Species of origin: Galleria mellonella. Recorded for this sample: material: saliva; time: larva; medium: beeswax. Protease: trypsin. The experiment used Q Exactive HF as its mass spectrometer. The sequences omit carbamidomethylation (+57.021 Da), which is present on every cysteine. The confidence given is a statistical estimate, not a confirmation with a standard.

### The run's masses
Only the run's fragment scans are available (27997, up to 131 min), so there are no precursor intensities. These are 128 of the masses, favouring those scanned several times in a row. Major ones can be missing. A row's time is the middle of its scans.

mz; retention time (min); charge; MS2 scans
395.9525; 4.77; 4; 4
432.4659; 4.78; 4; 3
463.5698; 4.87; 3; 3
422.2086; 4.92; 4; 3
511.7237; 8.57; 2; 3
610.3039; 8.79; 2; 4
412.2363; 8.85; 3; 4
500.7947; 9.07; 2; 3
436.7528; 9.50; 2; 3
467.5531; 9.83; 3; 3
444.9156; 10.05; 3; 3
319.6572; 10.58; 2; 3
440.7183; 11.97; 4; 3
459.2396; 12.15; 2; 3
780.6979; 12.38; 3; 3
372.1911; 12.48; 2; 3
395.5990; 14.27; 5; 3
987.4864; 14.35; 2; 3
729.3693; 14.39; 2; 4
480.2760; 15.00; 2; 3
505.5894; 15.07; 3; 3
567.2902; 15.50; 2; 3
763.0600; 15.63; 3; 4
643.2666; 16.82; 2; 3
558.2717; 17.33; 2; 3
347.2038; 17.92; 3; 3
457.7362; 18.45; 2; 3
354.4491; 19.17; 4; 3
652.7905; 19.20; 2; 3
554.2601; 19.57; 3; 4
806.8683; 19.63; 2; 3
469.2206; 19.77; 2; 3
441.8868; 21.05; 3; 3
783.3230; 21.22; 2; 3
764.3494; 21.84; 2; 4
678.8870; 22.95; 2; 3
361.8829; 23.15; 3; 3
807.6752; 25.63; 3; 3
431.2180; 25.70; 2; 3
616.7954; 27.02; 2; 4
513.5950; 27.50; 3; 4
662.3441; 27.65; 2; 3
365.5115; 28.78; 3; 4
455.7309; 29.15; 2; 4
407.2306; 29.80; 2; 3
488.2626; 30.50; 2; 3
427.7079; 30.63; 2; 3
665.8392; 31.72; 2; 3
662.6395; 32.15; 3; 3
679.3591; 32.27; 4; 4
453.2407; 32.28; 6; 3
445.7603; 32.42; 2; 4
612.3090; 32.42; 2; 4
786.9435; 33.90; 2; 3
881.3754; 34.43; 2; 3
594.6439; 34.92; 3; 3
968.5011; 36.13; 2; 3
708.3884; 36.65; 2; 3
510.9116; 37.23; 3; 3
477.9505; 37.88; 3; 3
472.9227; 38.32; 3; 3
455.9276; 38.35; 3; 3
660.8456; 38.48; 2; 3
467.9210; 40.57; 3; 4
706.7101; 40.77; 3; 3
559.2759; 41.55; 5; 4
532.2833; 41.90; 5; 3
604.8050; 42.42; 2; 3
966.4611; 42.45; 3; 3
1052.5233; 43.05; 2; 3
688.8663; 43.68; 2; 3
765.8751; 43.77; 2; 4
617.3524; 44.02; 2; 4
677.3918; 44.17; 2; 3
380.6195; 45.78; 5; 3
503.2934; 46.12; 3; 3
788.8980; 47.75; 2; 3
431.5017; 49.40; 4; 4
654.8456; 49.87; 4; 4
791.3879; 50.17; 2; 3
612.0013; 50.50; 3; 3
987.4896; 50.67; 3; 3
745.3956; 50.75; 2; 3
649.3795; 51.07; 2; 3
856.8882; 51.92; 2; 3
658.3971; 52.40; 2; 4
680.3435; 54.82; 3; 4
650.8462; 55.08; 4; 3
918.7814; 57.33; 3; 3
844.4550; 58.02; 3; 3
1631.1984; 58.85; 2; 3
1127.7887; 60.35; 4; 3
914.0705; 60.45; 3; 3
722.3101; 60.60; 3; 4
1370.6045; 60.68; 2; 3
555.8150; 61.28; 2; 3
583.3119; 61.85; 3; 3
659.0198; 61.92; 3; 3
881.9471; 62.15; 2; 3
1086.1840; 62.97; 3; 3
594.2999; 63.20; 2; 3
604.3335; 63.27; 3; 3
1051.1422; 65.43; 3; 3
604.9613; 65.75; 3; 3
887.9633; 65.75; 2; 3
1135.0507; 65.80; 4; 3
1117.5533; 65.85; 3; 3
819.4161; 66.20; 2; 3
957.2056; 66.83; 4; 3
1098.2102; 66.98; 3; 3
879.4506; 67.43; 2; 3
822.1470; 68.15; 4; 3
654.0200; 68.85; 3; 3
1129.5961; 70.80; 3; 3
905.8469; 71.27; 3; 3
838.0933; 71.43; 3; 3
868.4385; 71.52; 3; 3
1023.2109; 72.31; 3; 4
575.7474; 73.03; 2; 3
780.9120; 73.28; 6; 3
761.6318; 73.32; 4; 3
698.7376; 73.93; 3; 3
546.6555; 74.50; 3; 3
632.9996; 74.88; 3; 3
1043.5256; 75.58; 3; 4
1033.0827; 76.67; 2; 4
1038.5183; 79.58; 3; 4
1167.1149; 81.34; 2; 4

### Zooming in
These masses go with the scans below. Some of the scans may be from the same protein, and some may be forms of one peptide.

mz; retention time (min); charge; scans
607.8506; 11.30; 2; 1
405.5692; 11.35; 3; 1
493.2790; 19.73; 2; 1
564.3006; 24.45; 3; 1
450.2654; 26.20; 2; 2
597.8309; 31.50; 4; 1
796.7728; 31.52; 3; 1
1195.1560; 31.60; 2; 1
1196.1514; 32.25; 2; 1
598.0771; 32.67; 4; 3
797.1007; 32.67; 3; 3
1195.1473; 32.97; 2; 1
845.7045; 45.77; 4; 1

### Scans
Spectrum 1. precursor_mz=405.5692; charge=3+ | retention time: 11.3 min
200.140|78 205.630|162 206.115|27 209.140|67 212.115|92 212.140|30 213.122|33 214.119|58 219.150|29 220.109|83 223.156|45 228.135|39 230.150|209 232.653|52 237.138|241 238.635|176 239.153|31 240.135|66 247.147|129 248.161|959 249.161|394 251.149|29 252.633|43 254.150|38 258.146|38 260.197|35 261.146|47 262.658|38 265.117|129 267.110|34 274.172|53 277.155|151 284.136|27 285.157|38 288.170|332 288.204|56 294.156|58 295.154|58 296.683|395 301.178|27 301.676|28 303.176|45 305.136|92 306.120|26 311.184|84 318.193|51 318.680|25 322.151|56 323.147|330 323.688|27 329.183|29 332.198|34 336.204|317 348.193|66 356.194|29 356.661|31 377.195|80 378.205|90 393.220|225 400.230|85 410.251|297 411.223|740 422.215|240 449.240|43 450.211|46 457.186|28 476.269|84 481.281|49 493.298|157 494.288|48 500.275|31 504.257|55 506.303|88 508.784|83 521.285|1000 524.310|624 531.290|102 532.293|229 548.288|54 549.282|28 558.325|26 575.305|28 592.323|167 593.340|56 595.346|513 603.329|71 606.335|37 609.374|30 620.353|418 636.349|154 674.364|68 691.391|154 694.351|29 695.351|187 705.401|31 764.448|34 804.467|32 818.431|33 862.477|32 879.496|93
Assignments: 248.161 -> y2 | 411.223 -> y3 | 206.115 -> y3(2+) | 524.310 -> y4 | 262.658 -> y4(2+) | 595.346 -> y5 | 879.496 -> y8 | 508.784 -> y9(2+) | 336.204 -> b3 | 521.285 -> b5 | 261.146 -> b5(2+) | 620.353 -> b6 | 691.391 -> b7 | 804.467 -> b8 | 230.150 -> y2-18 | 506.303 -> y4-18 | 862.477 -> y8-17 | 318.193 -> b3-18 | 504.257 -> b5-17 | 252.633 -> b5-17(2+) | 603.329 -> b6-17 | 301.676 -> b6-18(2+) | 674.364 -> b7-17 | 200.140 -> internal-QV-28 | 228.135 -> internal-QV | 249.161 -> internal-LY-28 | 265.117 -> internal-YT | 277.155 -> internal-LY | 285.157 -> internal-GQV | 294.156 -> internal-VHG | 323.147 -> internal-HGQ | 348.193 -> internal-ALY | 356.194 -> internal-GQVA | 378.205 -> internal-LYT | 422.215 -> internal-VHGQ | 449.240 -> internal-ALYT
Matches:
1) VVHGQVALYTK [almost certain]
From: Apolipophorin isoform X1 (LOC113521068, A0A6J1X726)

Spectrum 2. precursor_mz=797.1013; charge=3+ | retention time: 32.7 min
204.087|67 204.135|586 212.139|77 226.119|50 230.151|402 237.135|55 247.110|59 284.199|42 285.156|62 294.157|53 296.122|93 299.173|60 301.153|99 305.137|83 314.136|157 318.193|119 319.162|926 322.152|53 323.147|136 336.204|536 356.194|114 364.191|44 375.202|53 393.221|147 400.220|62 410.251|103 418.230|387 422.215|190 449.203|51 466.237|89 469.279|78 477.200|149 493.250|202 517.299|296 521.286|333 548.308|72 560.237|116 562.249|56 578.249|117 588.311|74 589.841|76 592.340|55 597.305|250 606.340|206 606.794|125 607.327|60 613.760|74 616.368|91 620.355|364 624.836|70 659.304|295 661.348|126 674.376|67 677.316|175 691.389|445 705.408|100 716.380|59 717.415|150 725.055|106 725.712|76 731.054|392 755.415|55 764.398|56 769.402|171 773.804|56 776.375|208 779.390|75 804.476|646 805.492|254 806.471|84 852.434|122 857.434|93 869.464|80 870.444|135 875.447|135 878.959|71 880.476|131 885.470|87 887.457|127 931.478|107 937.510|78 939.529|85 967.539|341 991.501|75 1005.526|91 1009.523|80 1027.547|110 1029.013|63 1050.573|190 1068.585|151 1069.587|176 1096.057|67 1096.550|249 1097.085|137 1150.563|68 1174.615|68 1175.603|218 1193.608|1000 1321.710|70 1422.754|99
Compared with scan 1, the neutral mass is about 1174.60 Da heavier. The peaks in common include scan 1's b3, b5, b6, b7 and b8. Moved by the same mass: that scan's y2 to 1422.754 (y13 here).
Assignments: 204.135 -> y2 | 319.162 -> y3 | 418.230 -> y4 | 517.299 -> y5 | 616.368 -> y6 | 717.415 -> y7 | 880.476 -> y8 | 1009.523 -> y9 | 1096.550 -> y10 | 1193.608 -> y11 | 597.305 -> y11(2+) | 1321.710 -> y12 | 661.348 -> y12(2+) | 1422.754 -> y13 | 885.470 -> y16(2+) | 1027.547 -> y19(2+) | 731.054 -> y20(3+) | 336.204 -> b3 | 393.221 -> b4 | 521.286 -> b5 | 620.355 -> b6 | 691.389 -> b7 | 804.476 -> b8 | 967.539 -> b9 | 1068.585 -> b10 | 755.415 -> b14(2+) | 887.457 -> b16(2+) | 301.153 -> y3-18 | 400.220 -> y4-18 | 991.501 -> y9-18 | 1175.603 -> y11-18 | 318.193 -> b3-18 | 1050.573 -> b10-18 | 589.841 -> b11-18(2+) | 878.959 -> b16-17(2+) | 212.139 -> internal-TK-18 | 230.151 -> internal-TK | 237.135 -> internal-VH | 284.199 -> internal-VAL | 285.156 -> internal-GQV | 294.157 -> internal-VHG | 296.122 -> internal-PSE-18 | 299.173 -> internal-QVA | 314.136 -> internal-PSE | 323.147 -> internal-HGQ | 356.194 -> internal-GQVA | 422.215 -> internal-VHGQ | 477.200 -> internal-PSEY | 578.249 -> internal-PSEYT | 677.316 -> internal-PSEYTV | 1069.587 -> b10+i
Matches:
1) VVHGQVALYTKPSEYTVVVN[+0.9840]GK [almost certain]
From: Apolipophorin isoform X1 (LOC113521068, A0A6J1X726)

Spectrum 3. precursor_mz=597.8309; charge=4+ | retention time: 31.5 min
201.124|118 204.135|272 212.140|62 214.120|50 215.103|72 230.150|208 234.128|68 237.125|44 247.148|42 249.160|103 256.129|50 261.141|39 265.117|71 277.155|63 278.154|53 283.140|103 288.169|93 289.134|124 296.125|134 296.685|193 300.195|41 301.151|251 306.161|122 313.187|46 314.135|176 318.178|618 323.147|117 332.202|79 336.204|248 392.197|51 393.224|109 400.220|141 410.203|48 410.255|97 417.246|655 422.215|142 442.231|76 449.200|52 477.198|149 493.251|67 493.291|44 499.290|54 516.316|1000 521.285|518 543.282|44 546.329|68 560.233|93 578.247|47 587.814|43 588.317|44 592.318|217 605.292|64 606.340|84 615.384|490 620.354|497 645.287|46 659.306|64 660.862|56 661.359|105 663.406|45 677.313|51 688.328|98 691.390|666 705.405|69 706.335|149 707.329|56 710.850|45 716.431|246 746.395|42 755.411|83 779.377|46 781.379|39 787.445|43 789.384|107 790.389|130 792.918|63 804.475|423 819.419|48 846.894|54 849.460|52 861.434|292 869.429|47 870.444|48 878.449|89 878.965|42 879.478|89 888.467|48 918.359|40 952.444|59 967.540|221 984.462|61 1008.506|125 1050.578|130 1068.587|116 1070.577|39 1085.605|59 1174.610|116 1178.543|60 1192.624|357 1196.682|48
Against scan 2, the neutral mass is about 0.99 Da lighter. The peaks in common include that scan's b5, b6, b7, b8, b9, b10, b14(2+) and y2. Moved by the same mass: that scan's y3 to 318.178, y4 to 417.246, y5 to 516.316, y6 to 615.384, y7 to 716.431.
Assignments: 204.135 -> y2 | 318.178 -> y3 | 417.246 -> y4 | 516.316 -> y5 | 615.384 -> y6 | 716.431 -> y7 | 1192.624 -> y11 | 660.862 -> y12(2+) | 792.918 -> y14(2+) | 849.460 -> y15(2+) | 336.204 -> b3 | 393.224 -> b4 | 521.285 -> b5 | 620.354 -> b6 | 691.390 -> b7 | 804.475 -> b8 | 967.540 -> b9 | 1068.587 -> b10 | 1196.682 -> b11 | 755.411 -> b14(2+) | 301.151 -> y3-17 | 400.220 -> y4-17 | 499.290 -> y5-17 | 1174.610 -> y11-18 | 587.814 -> y11-18(2+) | 787.445 -> b8-17 | 1050.578 -> b10-18 | 493.291 -> a5 | 201.124 -> internal-TV | 212.140 -> internal-TK-18 | 214.120 -> internal-VN | 230.150 -> internal-TK | 237.125 -> internal-YT-28 | 249.160 -> internal-LY-28 | 265.117 -> internal-YT | 277.155 -> internal-LY | 296.125 -> internal-PSE-18 | 300.195 -> internal-TVV | 313.187 -> internal-KPS | 314.135 -> internal-PSE | 323.147 -> internal-HGQ | 422.215 -> internal-VHGQ | 442.231 -> internal-KPSE | 477.198 -> internal-PSEY | 578.247 -> internal-PSEYT | 677.313 -> internal-PSEYTV | 588.317 -> y11-18(2+)+i
Matches:
1) VVHGQVALYTKPSEYTVVVNGK [almost certain]
From: Apolipophorin isoform X1 (LOC113521068, A0A6J1X726)

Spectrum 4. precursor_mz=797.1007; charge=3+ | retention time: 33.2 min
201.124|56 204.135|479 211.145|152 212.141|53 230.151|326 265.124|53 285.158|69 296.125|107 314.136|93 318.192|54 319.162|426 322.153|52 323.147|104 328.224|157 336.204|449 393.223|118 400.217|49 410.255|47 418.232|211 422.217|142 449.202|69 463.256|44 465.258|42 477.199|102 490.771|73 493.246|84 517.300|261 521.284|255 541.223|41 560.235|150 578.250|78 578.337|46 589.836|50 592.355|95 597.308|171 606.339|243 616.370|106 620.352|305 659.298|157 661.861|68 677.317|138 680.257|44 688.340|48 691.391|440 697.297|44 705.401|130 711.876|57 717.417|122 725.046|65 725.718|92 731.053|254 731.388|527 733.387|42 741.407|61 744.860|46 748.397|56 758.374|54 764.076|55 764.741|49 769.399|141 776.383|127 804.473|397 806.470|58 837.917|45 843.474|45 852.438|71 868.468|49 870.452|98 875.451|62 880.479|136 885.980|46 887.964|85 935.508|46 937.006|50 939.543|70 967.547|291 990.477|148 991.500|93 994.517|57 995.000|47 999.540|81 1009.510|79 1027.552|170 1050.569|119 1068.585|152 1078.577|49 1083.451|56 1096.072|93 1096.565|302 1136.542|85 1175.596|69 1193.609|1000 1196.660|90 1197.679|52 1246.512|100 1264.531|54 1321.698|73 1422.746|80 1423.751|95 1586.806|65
The same precursor as scan 2. Shared peaks include that scan's y9, y10, y11, y11(2+), y12, y13, y19(2+) and y20(3+).
Assignments: 204.135 -> y2 | 319.162 -> y3 | 418.232 -> y4 | 517.300 -> y5 | 616.370 -> y6 | 717.417 -> y7 | 880.479 -> y8 | 1009.510 -> y9 | 1096.565 -> y10 | 1193.609 -> y11 | 597.308 -> y11(2+) | 1321.698 -> y12 | 1422.746 -> y13 | 711.876 -> y13(2+) | 1027.552 -> y19(2+) | 1096.072 -> y20(2+) | 731.053 -> y20(3+) | 764.076 -> y21(3+) | 336.204 -> b3 | 393.223 -> b4 | 521.284 -> b5 | 620.352 -> b6 | 691.391 -> b7 | 804.473 -> b8 | 967.547 -> b9 | 1068.585 -> b10 | 1196.660 -> b11 | 937.006 -> b17(2+) | 400.217 -> y4-18 | 991.500 -> y9-18 | 1175.596 -> y11-18 | 318.192 -> b3-18 | 1050.569 -> b10-18 | 589.836 -> b11-18(2+) | 592.355 -> a6 | 939.543 -> a9 | 201.124 -> internal-TV | 212.141 -> internal-TK-18 | 230.151 -> internal-TK | 285.158 -> internal-GQV | 296.125 -> internal-PSE-18 | 314.136 -> internal-PSE | 323.147 -> internal-HGQ | 422.217 -> internal-VHGQ | 463.256 -> internal-YTVV | 477.199 -> internal-PSEY | 578.250 -> internal-PSEYT | 677.317 -> internal-PSEYTV | 731.388 -> y20(3+)+i | 1423.751 -> y13+i
Matches:
1) VVHGQVALYTKPSEYTVVVN[+0.9840]GK [almost certain]
From: Apolipophorin isoform X1 (LOC113521068, A0A6J1X726)

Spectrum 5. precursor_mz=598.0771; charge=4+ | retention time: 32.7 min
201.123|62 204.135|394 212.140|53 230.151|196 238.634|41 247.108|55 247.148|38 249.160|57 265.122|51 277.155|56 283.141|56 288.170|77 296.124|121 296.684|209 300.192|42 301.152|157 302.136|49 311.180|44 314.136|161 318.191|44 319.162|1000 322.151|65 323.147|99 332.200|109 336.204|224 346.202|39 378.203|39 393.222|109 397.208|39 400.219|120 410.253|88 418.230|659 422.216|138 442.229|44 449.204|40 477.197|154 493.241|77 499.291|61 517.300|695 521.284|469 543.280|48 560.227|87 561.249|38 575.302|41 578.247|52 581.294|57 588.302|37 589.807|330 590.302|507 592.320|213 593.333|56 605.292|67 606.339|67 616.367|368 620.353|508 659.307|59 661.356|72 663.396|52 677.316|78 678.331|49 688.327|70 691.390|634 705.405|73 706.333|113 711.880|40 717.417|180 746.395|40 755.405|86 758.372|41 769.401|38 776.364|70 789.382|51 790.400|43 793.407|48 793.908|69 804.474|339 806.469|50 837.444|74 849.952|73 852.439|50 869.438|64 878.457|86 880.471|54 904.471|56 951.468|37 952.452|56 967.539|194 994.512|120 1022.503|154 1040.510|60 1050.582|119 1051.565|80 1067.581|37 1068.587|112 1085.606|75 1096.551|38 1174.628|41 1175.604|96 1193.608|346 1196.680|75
The same neutral mass as scan 4, at another charge. The peaks in common include scan 4's y4, y5, y6, y7, y8, y10, y11 and y13(2+).
Assignments: 204.135 -> y2 | 319.162 -> y3 | 418.230 -> y4 | 517.300 -> y5 | 616.367 -> y6 | 717.417 -> y7 | 880.471 -> y8 | 1096.551 -> y10 | 1193.608 -> y11 | 661.356 -> y12(2+) | 711.880 -> y13(2+) | 793.407 -> y14(2+) | 849.952 -> y15(2+) | 336.204 -> b3 | 393.222 -> b4 | 521.284 -> b5 | 620.353 -> b6 | 691.390 -> b7 | 346.202 -> b7(2+) | 804.474 -> b8 | 967.539 -> b9 | 1068.587 -> b10 | 1196.680 -> b11 | 755.405 -> b14(2+) | 301.152 -> y3-18 | 302.136 -> y3-17 | 400.219 -> y4-18 | 1175.604 -> y11-18 | 588.302 -> y11-18(2+) | 318.191 -> b3-18 | 1050.582 -> b10-18 | 1051.565 -> b10-17 | 878.457 -> b16-18(2+) | 663.396 -> a7 | 201.123 -> internal-TV | 212.140 -> internal-TK-18 | 230.151 -> internal-TK | 249.160 -> internal-LY-28 | 277.155 -> internal-LY | 296.124 -> internal-PSE-18 | 300.192 -> internal-TVV | 314.136 -> internal-PSE | 323.147 -> internal-HGQ | 378.203 -> internal-LYT | 422.216 -> internal-VHGQ | 442.229 -> internal-KPSE | 477.197 -> internal-PSEY | 578.247 -> internal-PSEYT | 677.316 -> internal-PSEYTV | 793.908 -> y14(2+)+i
Matches:
1) VVHGQVALYTKPSEYTVVVN[+0.9840]GK [almost certain]
From: Apolipophorin isoform X1 (LOC113521068, A0A6J1X726)

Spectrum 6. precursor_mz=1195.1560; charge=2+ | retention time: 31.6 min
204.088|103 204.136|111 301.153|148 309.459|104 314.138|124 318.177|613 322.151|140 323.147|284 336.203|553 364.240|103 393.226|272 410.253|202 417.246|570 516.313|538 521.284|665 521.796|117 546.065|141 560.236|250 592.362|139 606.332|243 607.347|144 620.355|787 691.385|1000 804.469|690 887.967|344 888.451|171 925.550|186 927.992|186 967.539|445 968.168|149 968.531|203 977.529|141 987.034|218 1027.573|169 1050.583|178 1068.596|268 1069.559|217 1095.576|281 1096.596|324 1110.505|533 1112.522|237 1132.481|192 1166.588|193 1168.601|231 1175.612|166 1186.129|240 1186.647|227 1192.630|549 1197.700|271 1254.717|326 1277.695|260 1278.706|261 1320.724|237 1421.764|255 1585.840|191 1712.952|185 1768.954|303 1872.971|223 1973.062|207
Assignments: 204.136 -> y2 | 318.177 -> y3 | 417.246 -> y4 | 516.313 -> y5 | 1095.576 -> y10 | 1192.630 -> y11 | 1320.724 -> y12 | 1421.764 -> y13 | 1768.954 -> y16 | 336.203 -> b3 | 393.226 -> b4 | 521.284 -> b5 | 620.355 -> b6 | 691.385 -> b7 | 804.469 -> b8 | 967.539 -> b9 | 1068.596 -> b10 | 1872.971 -> b17 | 301.153 -> y3-17 | 1175.612 -> y11-17 | 1050.583 -> b10-18 | 927.992 -> b17-18(2+) | 977.529 -> b18-18(2+) | 592.362 -> a6 | 1186.129 -> p-17(2+) | 314.138 -> internal-PSE | 323.147 -> internal-HGQ
Matches:
1) VVHGQVALYTKPSEYTVVVNGK at M+1 [almost certain]
From: Apolipophorin isoform X1 (LOC113521068, A0A6J1X726)

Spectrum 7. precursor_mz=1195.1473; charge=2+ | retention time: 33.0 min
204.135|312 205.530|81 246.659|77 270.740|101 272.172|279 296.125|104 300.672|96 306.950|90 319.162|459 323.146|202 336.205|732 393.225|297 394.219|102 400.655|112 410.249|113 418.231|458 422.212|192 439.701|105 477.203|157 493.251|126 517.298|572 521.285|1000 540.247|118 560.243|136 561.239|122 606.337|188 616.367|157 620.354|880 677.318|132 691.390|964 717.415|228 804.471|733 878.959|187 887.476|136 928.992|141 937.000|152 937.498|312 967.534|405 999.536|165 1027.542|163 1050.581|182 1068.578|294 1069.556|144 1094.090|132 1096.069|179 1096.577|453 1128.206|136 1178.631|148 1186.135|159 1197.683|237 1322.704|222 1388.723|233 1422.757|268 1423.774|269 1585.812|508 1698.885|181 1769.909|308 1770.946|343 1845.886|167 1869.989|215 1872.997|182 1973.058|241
Same neutral mass as scan 4, in a different charge state and at about the same time. Recurring here: scan 4's y3, y4, y5, y6, y7, y13, y19(2+) and y20(2+).
Assignments: 204.135 -> y2 | 319.162 -> y3 | 418.231 -> y4 | 517.298 -> y5 | 616.367 -> y6 | 717.415 -> y7 | 1422.757 -> y13 | 1585.812 -> y14 | 1698.885 -> y15 | 1027.542 -> y19(2+) | 1096.069 -> y20(2+) | 336.205 -> b3 | 393.225 -> b4 | 521.285 -> b5 | 620.354 -> b6 | 691.390 -> b7 | 804.471 -> b8 | 967.534 -> b9 | 1068.578 -> b10 | 887.476 -> b16(2+) | 1872.997 -> b17 | 937.000 -> b17(2+) | 1050.581 -> b10-18 | 878.959 -> b16-17(2+) | 1186.135 -> p-18(2+) | 323.146 -> internal-HGQ | 422.212 -> internal-VHGQ | 677.318 -> internal-PSEYTV | 937.498 -> b17(2+)+i | 1096.577 -> y20(2+)+i
Matches:
1) VVHGQVALYTKPSEYTVVVN[+0.9840]GK [almost certain]
From: Apolipophorin isoform X1 (LOC113521068, A0A6J1X726)

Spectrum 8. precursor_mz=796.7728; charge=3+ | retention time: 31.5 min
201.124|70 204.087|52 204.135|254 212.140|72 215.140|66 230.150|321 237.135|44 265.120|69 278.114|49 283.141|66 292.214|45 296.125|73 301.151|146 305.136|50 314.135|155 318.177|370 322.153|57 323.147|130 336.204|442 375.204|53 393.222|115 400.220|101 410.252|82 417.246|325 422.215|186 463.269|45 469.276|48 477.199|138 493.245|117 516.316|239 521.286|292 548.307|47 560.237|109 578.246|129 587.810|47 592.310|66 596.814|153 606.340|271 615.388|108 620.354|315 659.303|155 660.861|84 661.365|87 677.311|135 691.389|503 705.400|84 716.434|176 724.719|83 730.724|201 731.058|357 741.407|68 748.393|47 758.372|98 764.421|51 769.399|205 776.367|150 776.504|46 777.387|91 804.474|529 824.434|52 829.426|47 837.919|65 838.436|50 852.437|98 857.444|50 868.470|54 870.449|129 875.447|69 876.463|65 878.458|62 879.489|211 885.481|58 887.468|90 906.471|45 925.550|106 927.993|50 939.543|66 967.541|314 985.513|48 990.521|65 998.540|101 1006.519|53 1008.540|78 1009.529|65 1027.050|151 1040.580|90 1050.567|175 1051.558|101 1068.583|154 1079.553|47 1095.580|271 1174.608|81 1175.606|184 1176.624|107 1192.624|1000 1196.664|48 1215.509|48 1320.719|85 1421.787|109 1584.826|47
Same neutral mass as scan 3, in a different charge state and at about the same time. Shared peaks include scan 3's y2, y3, y4, y5, y6, y7, y11 and y12(2+).
Assignments: 204.135 -> y2 | 318.177 -> y3 | 417.246 -> y4 | 516.316 -> y5 | 615.388 -> y6 | 716.434 -> y7 | 879.489 -> y8 | 1008.540 -> y9 | 1095.580 -> y10 | 1192.624 -> y11 | 596.814 -> y11(2+) | 1320.719 -> y12 | 660.861 -> y12(2+) | 1421.787 -> y13 | 1584.826 -> y14 | 998.540 -> y18(2+) | 1027.050 -> y19(2+) | 730.724 -> y20(3+) | 336.204 -> b3 | 393.222 -> b4 | 521.286 -> b5 | 620.354 -> b6 | 691.389 -> b7 | 804.474 -> b8 | 967.541 -> b9 | 1068.583 -> b10 | 1196.664 -> b11 | 887.468 -> b16(2+) | 301.151 -> y3-17 | 400.220 -> y4-17 | 990.521 -> y9-18 | 1174.608 -> y11-18 | 1175.606 -> y11-17 | 587.810 -> y11-18(2+) | 876.463 -> y16-17(2+) | 1050.567 -> b10-18 | 1051.558 -> b10-17 | 878.458 -> b16-18(2+) | 927.993 -> b17-18(2+) | 939.543 -> a9 | 201.124 -> internal-TV | 212.140 -> internal-TK-18 | 230.150 -> internal-TK | 237.135 -> internal-VH | 265.120 -> internal-YT | 296.125 -> internal-PSE-18 | 314.135 -> internal-PSE | 323.147 -> internal-HGQ | 422.215 -> internal-VHGQ | 477.199 -> internal-PSEY | 578.246 -> internal-PSEYT | 677.311 -> internal-PSEYTV | 661.365 -> y12(2+)+i | 731.058 -> y20(3+)+i
Matches:
1) VVHGQVALYTKPSEYTVVVNGK [almost certain]
From: Apolipophorin isoform X1 (LOC113521068, A0A6J1X726)

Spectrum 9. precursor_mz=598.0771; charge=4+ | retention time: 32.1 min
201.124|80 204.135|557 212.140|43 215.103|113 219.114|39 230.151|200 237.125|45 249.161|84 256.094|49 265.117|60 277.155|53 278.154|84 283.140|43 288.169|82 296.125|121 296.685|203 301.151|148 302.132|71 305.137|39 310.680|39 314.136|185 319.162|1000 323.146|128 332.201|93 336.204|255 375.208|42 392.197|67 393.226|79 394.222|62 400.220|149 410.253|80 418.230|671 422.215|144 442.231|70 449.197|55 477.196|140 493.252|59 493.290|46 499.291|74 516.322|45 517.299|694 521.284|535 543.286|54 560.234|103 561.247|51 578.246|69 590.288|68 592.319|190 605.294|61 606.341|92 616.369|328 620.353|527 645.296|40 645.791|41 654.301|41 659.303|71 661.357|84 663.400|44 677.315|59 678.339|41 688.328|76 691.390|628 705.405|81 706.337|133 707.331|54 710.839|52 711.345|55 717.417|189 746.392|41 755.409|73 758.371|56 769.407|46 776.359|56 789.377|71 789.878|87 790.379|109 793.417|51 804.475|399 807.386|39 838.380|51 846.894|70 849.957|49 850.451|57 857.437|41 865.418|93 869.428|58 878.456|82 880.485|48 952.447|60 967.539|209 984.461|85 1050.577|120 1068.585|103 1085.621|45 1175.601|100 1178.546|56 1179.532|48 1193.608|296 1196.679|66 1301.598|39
Same precursor as scan 5. The peaks in common include that scan's y5, y6, y7, y8, y11, y12(2+), y14(2+) and y15(2+).
Assignments: 204.135 -> y2 | 319.162 -> y3 | 418.230 -> y4 | 517.299 -> y5 | 616.369 -> y6 | 717.417 -> y7 | 880.485 -> y8 | 1193.608 -> y11 | 661.357 -> y12(2+) | 793.417 -> y14(2+) | 849.957 -> y15(2+) | 336.204 -> b3 | 393.226 -> b4 | 521.284 -> b5 | 620.353 -> b6 | 310.680 -> b6(2+) | 691.390 -> b7 | 804.475 -> b8 | 967.539 -> b9 | 1068.585 -> b10 | 1196.679 -> b11 | 755.409 -> b14(2+) | 301.151 -> y3-18 | 302.132 -> y3-17 | 400.220 -> y4-18 | 1175.601 -> y11-18 | 1050.577 -> b10-18 | 878.456 -> b16-18(2+) | 493.290 -> a5 | 663.400 -> a7 | 201.124 -> internal-TV | 212.140 -> internal-TK-18 | 215.103 -> internal-VN[+0.9840] | 230.151 -> internal-TK | 237.125 -> internal-YT-28 | 249.161 -> internal-LY-28 | 265.117 -> internal-YT | 277.155 -> internal-LY | 296.125 -> internal-PSE-18 | 314.136 -> internal-PSE | 323.146 -> internal-HGQ | 422.215 -> internal-VHGQ | 442.231 -> internal-KPSE | 477.196 -> internal-PSEY | 578.246 -> internal-PSEYT | 677.315 -> internal-PSEYTV
Matches:
1) VVHGQVALYTKPSEYTVVVN[+0.9840]GK [almost certain]
From: Apolipophorin isoform X1 (LOC113521068, A0A6J1X726)

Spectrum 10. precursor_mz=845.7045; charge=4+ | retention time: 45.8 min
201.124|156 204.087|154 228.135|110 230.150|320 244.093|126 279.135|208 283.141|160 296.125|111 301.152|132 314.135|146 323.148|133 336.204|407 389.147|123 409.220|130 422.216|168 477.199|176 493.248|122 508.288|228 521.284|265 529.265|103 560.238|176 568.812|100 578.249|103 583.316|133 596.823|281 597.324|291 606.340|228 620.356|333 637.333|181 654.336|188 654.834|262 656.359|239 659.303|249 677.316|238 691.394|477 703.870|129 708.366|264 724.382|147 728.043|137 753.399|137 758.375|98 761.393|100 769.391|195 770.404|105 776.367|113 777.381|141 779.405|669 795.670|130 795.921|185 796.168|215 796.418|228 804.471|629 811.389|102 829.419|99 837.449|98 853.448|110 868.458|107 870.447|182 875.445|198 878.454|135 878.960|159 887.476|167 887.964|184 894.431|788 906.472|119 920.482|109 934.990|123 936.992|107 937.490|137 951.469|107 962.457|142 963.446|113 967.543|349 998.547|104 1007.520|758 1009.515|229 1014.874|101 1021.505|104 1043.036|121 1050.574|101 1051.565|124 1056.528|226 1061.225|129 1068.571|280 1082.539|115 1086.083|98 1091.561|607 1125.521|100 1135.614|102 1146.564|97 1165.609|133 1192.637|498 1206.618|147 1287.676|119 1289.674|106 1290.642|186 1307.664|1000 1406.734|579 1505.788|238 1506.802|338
Assignments: 409.220 -> y3 | 508.288 -> y4 | 637.333 -> y5 | 708.366 -> y6 | 779.405 -> y7 | 894.431 -> y8 | 1007.520 -> y9 | 1135.614 -> y10 | 1192.637 -> y11 | 596.823 -> y11(2+) | 1307.664 -> y12 | 654.336 -> y12(2+) | 1406.734 -> y13 | 703.870 -> y13(2+) | 1505.788 -> y14 | 753.399 -> y14(2+) | 853.448 -> y16(2+) | 934.990 -> y17(2+) | 1043.036 -> y19(2+) | 1091.561 -> y20(2+) | 728.043 -> y20(3+) | 1287.676 -> y23(2+) | 1014.874 -> y28(3+) | 795.670 -> y29(4+) | 336.204 -> b3 | 521.284 -> b5 | 620.356 -> b6 | 691.394 -> b7 | 804.471 -> b8 | 967.543 -> b9 | 1068.571 -> b10 | 887.476 -> b16(2+) | 936.992 -> b17(2+) | 761.393 -> y7-18 | 1289.674 -> y12-18 | 1290.642 -> y12-17 | 1082.539 -> y20-18(2+) | 1050.574 -> b10-18 | 1051.565 -> b10-17 | 878.454 -> b16-18(2+) | 878.960 -> b16-17(2+) | 201.124 -> internal-TV | 228.135 -> internal-QV | 230.150 -> internal-TK | 296.125 -> internal-PSE-18 | 301.152 -> internal-N[+0.9840]GK | 314.135 -> internal-PSE | 323.148 -> internal-HGQ | 422.216 -> internal-VHGQ | 477.199 -> internal-PSEY | 578.249 -> internal-PSEYT | 677.316 -> internal-PSEYTV | 597.324 -> y11(2+)+i | 654.834 -> y12(2+)+i | 795.921 -> y29(4+)+i | 796.168 -> y29(4+)+2i | 796.418 -> y29(4+)+3i | 937.490 -> b17(2+)+i | 1506.802 -> y14+i
Matches:
1) VVHGQVALYTKPSEYTVVVN[+0.9840]GKLDAAEVYAR at M+2 [highly likely]
From: Apolipophorin isoform X1 (LOC113521068, A0A6J1X726)

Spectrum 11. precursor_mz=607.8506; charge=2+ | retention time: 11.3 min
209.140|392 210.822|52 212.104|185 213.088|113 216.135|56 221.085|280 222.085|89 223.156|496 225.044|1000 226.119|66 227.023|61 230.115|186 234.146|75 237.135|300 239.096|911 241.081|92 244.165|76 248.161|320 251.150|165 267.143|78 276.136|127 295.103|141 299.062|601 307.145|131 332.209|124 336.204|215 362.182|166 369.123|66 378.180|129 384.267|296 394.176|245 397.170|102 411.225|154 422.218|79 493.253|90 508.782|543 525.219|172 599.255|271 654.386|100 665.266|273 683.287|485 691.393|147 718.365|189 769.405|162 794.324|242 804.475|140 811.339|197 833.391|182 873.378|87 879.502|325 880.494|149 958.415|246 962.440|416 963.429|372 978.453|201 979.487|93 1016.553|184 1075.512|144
Same neutral mass as scan 1, in a different charge state and at about the same time. Shared peaks include that scan's b3, b7, b8, y2, y3, y8 and y9(2+).
Assignments: 248.161 -> y2 | 411.225 -> y3 | 879.502 -> y8 | 1016.553 -> y9 | 508.782 -> y9(2+) | 336.204 -> b3 | 691.393 -> b7 | 804.475 -> b8
Matches:
1) VVHGQVALYTK [almost certain]
From: Apolipophorin isoform X1 (LOC113521068, A0A6J1X726)

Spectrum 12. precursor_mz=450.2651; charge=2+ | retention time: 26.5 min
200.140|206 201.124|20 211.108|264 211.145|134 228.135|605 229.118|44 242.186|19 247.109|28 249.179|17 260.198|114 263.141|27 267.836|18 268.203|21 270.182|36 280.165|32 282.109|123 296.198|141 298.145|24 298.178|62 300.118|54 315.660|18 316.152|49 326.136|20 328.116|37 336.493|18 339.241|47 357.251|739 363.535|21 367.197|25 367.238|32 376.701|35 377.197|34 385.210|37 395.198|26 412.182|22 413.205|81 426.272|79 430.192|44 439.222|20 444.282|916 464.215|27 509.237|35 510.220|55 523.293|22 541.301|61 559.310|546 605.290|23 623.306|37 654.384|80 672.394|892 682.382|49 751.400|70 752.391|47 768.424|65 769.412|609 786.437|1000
Assignments: 260.198 -> y2 | 357.251 -> y3 | 444.282 -> y4 | 559.310 -> y5 | 672.394 -> y6 | 786.437 -> y7 | 228.135 -> b2 | 242.186 -> y2-18 | 339.241 -> y3-18 | 426.272 -> y4-18 | 541.301 -> y5-18 | 654.384 -> y6-18 | 768.424 -> y7-18 | 769.412 -> y7-17 | 385.210 -> y7-17(2+) | 211.108 -> b2-17 | 439.222 -> b4-17 | 623.306 -> b6-17 | 200.140 -> a2 | 201.124 -> internal-LD-28 | 211.145 -> internal-PI | 229.118 -> internal-LD | 280.165 -> internal-SPI-18 | 282.109 -> internal-DSP-18 | 298.178 -> internal-SPI | 300.118 -> internal-DSP | 316.152 -> internal-LDS | 413.205 -> internal-LDSP | 430.192 -> internal-NLDS
Matches:
1) LNLDSPIK [almost certain]
From: Apolipophorin isoform X1 (LOC113521068, A0A6J1X726)

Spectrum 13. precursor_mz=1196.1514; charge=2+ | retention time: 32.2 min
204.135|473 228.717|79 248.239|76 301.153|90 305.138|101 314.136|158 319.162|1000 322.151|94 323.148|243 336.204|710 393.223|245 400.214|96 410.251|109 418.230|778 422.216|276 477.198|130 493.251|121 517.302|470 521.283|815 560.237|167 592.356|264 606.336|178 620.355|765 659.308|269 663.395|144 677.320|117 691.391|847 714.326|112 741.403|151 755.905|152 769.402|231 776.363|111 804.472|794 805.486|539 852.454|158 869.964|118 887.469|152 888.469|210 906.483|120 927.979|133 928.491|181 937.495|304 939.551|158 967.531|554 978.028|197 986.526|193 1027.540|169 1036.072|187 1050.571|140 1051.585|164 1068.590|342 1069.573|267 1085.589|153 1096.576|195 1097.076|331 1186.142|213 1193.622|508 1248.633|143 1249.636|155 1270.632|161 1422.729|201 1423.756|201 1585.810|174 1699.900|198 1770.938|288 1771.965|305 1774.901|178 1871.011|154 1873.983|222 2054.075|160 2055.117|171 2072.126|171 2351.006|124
Assignments: 204.135 -> y2 | 319.162 -> y3 | 418.230 -> y4 | 517.302 -> y5 | 1193.622 -> y11 | 1422.729 -> y13 | 1585.810 -> y14 | 2054.075 -> y19 | 1027.540 -> y19(2+) | 336.204 -> b3 | 393.223 -> b4 | 521.283 -> b5 | 620.355 -> b6 | 691.391 -> b7 | 804.472 -> b8 | 967.531 -> b9 | 1068.590 -> b10 | 887.469 -> b16(2+) | 986.526 -> b18(2+) | 1036.072 -> b19(2+) | 301.153 -> y3-18 | 1050.571 -> b10-18 | 927.979 -> b17-18(2+) | 928.491 -> b17-17(2+) | 978.028 -> b18-17(2+) | 592.356 -> a6 | 663.395 -> a7 | 1186.142 -> p-18(2+) | 314.136 -> internal-PSE | 323.148 -> internal-HGQ | 422.216 -> internal-VHGQ | 477.198 -> internal-PSEY | 677.320 -> internal-PSEYTV
Matches:
1) VVHGQVALYTKPSEYTVVVN[+0.9840]GK at M+2 [highly likely]
From: Apolipophorin isoform X1 (LOC113521068, A0A6J1X726)

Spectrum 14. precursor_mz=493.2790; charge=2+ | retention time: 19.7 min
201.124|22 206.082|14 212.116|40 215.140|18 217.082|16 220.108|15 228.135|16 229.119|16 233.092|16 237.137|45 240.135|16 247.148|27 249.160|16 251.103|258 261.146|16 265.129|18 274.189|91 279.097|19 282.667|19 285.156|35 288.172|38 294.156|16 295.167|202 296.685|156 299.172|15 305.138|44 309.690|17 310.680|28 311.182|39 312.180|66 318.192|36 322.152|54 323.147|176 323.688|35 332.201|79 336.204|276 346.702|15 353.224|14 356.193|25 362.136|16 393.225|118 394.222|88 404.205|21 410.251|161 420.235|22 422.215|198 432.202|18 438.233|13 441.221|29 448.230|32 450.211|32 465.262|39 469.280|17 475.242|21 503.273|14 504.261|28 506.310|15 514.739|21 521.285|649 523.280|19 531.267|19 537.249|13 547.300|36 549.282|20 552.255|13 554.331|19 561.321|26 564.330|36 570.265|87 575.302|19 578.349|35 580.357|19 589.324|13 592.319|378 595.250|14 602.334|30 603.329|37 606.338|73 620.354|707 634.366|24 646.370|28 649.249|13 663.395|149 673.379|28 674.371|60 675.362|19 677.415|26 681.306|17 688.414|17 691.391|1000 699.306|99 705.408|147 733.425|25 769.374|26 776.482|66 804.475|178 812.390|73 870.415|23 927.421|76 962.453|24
Against scan 1, this peptide measures about 229.14 Da lighter. The peaks in common include scan 1's b3, b5, b5(2+), b6, b7 and b8. Moved by the same mass: scan 1's y4 to 295.167 (y2 here).
Assignments: 295.167 -> y2 | 336.204 -> b3 | 393.225 -> b4 | 521.285 -> b5 | 261.146 -> b5(2+) | 620.354 -> b6 | 310.680 -> b6(2+) | 691.391 -> b7 | 804.475 -> b8 | 318.192 -> b3-18 | 503.273 -> b5-18 | 504.261 -> b5-17 | 603.329 -> b6-17 | 673.379 -> b7-18 | 663.395 -> a7 | 776.482 -> a8 | 228.135 -> internal-QV | 237.137 -> internal-VH | 285.156 -> internal-GQV | 294.156 -> internal-VHG | 299.172 -> internal-QVA | 323.147 -> internal-HGQ | 356.193 -> internal-GQVA | 422.215 -> internal-VHGQ
Matches:
1) VVHGQVALY [almost certain]
From: Apolipophorin isoform X1 (LOC113521068, A0A6J1X726)

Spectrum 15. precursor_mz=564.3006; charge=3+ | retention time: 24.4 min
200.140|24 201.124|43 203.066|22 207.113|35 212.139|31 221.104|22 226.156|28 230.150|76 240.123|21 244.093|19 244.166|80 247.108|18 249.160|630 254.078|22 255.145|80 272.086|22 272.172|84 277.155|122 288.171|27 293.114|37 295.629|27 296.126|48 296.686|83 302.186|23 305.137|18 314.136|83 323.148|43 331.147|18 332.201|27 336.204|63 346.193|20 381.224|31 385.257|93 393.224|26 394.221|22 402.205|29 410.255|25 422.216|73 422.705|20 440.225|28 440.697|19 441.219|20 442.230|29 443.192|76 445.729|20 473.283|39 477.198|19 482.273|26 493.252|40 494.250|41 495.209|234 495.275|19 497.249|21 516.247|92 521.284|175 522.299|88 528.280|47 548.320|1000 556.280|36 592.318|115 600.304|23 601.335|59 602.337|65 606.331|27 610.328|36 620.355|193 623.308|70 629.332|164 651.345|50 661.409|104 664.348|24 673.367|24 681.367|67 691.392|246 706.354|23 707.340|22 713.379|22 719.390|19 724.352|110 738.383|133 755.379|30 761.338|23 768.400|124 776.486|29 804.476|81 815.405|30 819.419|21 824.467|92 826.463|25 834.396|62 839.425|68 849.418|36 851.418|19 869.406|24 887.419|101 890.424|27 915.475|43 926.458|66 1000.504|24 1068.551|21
Relative to scan 11, this peptide measures about 476.19 Da heavier. The peaks in common include that scan's b3, b7 and b8. Moved by the same mass: scan 11's y2 to 724.352 (y6 here), y3 to 887.419 (y7 here).
Assignments: 495.209 -> y4 | 623.308 -> y5 | 724.352 -> y6 | 887.419 -> y7 | 1000.504 -> y8 | 336.204 -> b3 | 393.224 -> b4 | 521.284 -> b5 | 620.355 -> b6 | 691.392 -> b7 | 804.476 -> b8 | 293.114 -> y2-18 | 477.198 -> y4-18 | 869.406 -> y7-18 | 602.337 -> b6-18 | 776.486 -> a8 | 296.126 -> internal-PSE-18 | 314.136 -> internal-PSE | 323.148 -> internal-HGQ | 422.216 -> internal-VHGQ | 442.230 -> internal-KPSE
Matches:
1) VVHGQVALYTKPSEY [almost certain]
From: Apolipophorin isoform X1 (LOC113521068, A0A6J1X726)

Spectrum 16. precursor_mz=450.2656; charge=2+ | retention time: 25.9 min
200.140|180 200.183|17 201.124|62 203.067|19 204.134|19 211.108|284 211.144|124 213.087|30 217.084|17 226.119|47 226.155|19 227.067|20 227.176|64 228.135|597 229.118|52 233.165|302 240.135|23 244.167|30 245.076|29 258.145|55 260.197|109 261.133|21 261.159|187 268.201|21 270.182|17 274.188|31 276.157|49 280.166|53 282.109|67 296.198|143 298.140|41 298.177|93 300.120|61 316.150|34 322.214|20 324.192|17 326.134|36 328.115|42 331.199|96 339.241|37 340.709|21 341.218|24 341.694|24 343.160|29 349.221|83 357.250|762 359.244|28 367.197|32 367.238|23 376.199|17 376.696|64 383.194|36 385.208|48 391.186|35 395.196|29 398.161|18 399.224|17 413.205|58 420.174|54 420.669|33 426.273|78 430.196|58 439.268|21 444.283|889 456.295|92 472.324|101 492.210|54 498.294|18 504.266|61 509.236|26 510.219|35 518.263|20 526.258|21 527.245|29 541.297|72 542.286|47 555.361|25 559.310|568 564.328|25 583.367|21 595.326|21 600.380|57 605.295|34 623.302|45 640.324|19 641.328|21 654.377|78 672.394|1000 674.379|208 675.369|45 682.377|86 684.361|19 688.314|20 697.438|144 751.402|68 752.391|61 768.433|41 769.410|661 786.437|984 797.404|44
The same precursor as scan 12. The peaks in common include that scan's b2, y2, y3, y4, y5, y6 and y7.
Assignments: 260.197 -> y2 | 357.250 -> y3 | 444.283 -> y4 | 559.310 -> y5 | 672.394 -> y6 | 786.437 -> y7 | 228.135 -> b2 | 341.218 -> b3 | 339.241 -> y3-18 | 426.273 -> y4-18 | 541.297 -> y5-18 | 542.286 -> y5-17 | 654.377 -> y6-18 | 768.433 -> y7-18 | 769.410 -> y7-17 | 385.208 -> y7-17(2+) | 211.108 -> b2-17 | 324.192 -> b3-17 | 623.302 -> b6-17 | 200.140 -> a2 | 201.124 -> internal-LD-28 | 203.067 -> internal-DS | 211.144 -> internal-PI | 229.118 -> internal-LD | 280.166 -> internal-SPI-18 | 282.109 -> internal-DSP-18 | 298.140 -> internal-LDS-18 | 298.177 -> internal-SPI | 300.120 -> internal-DSP | 316.150 -> internal-LDS | 343.160 -> internal-NLD | 413.205 -> internal-LDSP | 430.196 -> internal-NLDS
Matches:
1) LNLDSPIK [almost certain]
From: Apolipophorin isoform X1 (LOC113521068, A0A6J1X726)

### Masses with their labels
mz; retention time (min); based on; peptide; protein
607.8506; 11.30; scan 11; VVHGQVALYTK; Apolipophorin isoform X1 (A0A6J1X726)
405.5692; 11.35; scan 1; VVHGQVALYTK; Apolipophorin isoform X1 (A0A6J1X726)
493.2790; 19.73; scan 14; VVHGQVALY; Apolipophorin isoform X1 (A0A6J1X726)
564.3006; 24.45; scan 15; VVHGQVALYTKPSEY; Apolipophorin isoform X1 (A0A6J1X726)
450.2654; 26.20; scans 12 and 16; LNLDSPIK; Apolipophorin isoform X1 (A0A6J1X726)
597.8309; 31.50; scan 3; VVHGQVALYTKPSEYTVVVNGK; Apolipophorin isoform X1 (A0A6J1X726)
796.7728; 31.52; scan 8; VVHGQVALYTKPSEYTVVVNGK; Apolipophorin isoform X1 (A0A6J1X726)
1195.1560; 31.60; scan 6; VVHGQVALYTKPSEYTVVVNGK at M+1; Apolipophorin isoform X1 (A0A6J1X726)
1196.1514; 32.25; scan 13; VVHGQVALYTKPSEYTVVVN[+0.9840]GK at M+2; Apolipophorin isoform X1 (A0A6J1X726)
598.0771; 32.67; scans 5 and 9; VVHGQVALYTKPSEYTVVVN[+0.9840]GK; Apolipophorin isoform X1 (A0A6J1X726)
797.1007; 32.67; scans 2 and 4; VVHGQVALYTKPSEYTVVVN[+0.9840]GK; Apolipophorin isoform X1 (A0A6J1X726)
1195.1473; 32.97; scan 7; VVHGQVALYTKPSEYTVVVN[+0.9840]GK; Apolipophorin isoform X1 (A0A6J1X726)
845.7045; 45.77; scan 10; VVHGQVALYTKPSEYTVVVN[+0.9840]GKLDAAEVYAR at M+2; Apolipophorin isoform X1 (A0A6J1X726)

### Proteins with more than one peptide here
- Scans 1, 2, 3, 4, 5, 6, 7, 8, 9, 10, 11, 12, 13, 14, 15 and 16: 6 peptides of Apolipophorin isoform X1 (LOC113521068, A0A6J1X726). These scans cover residues 1046-1084 of its 3305 residues.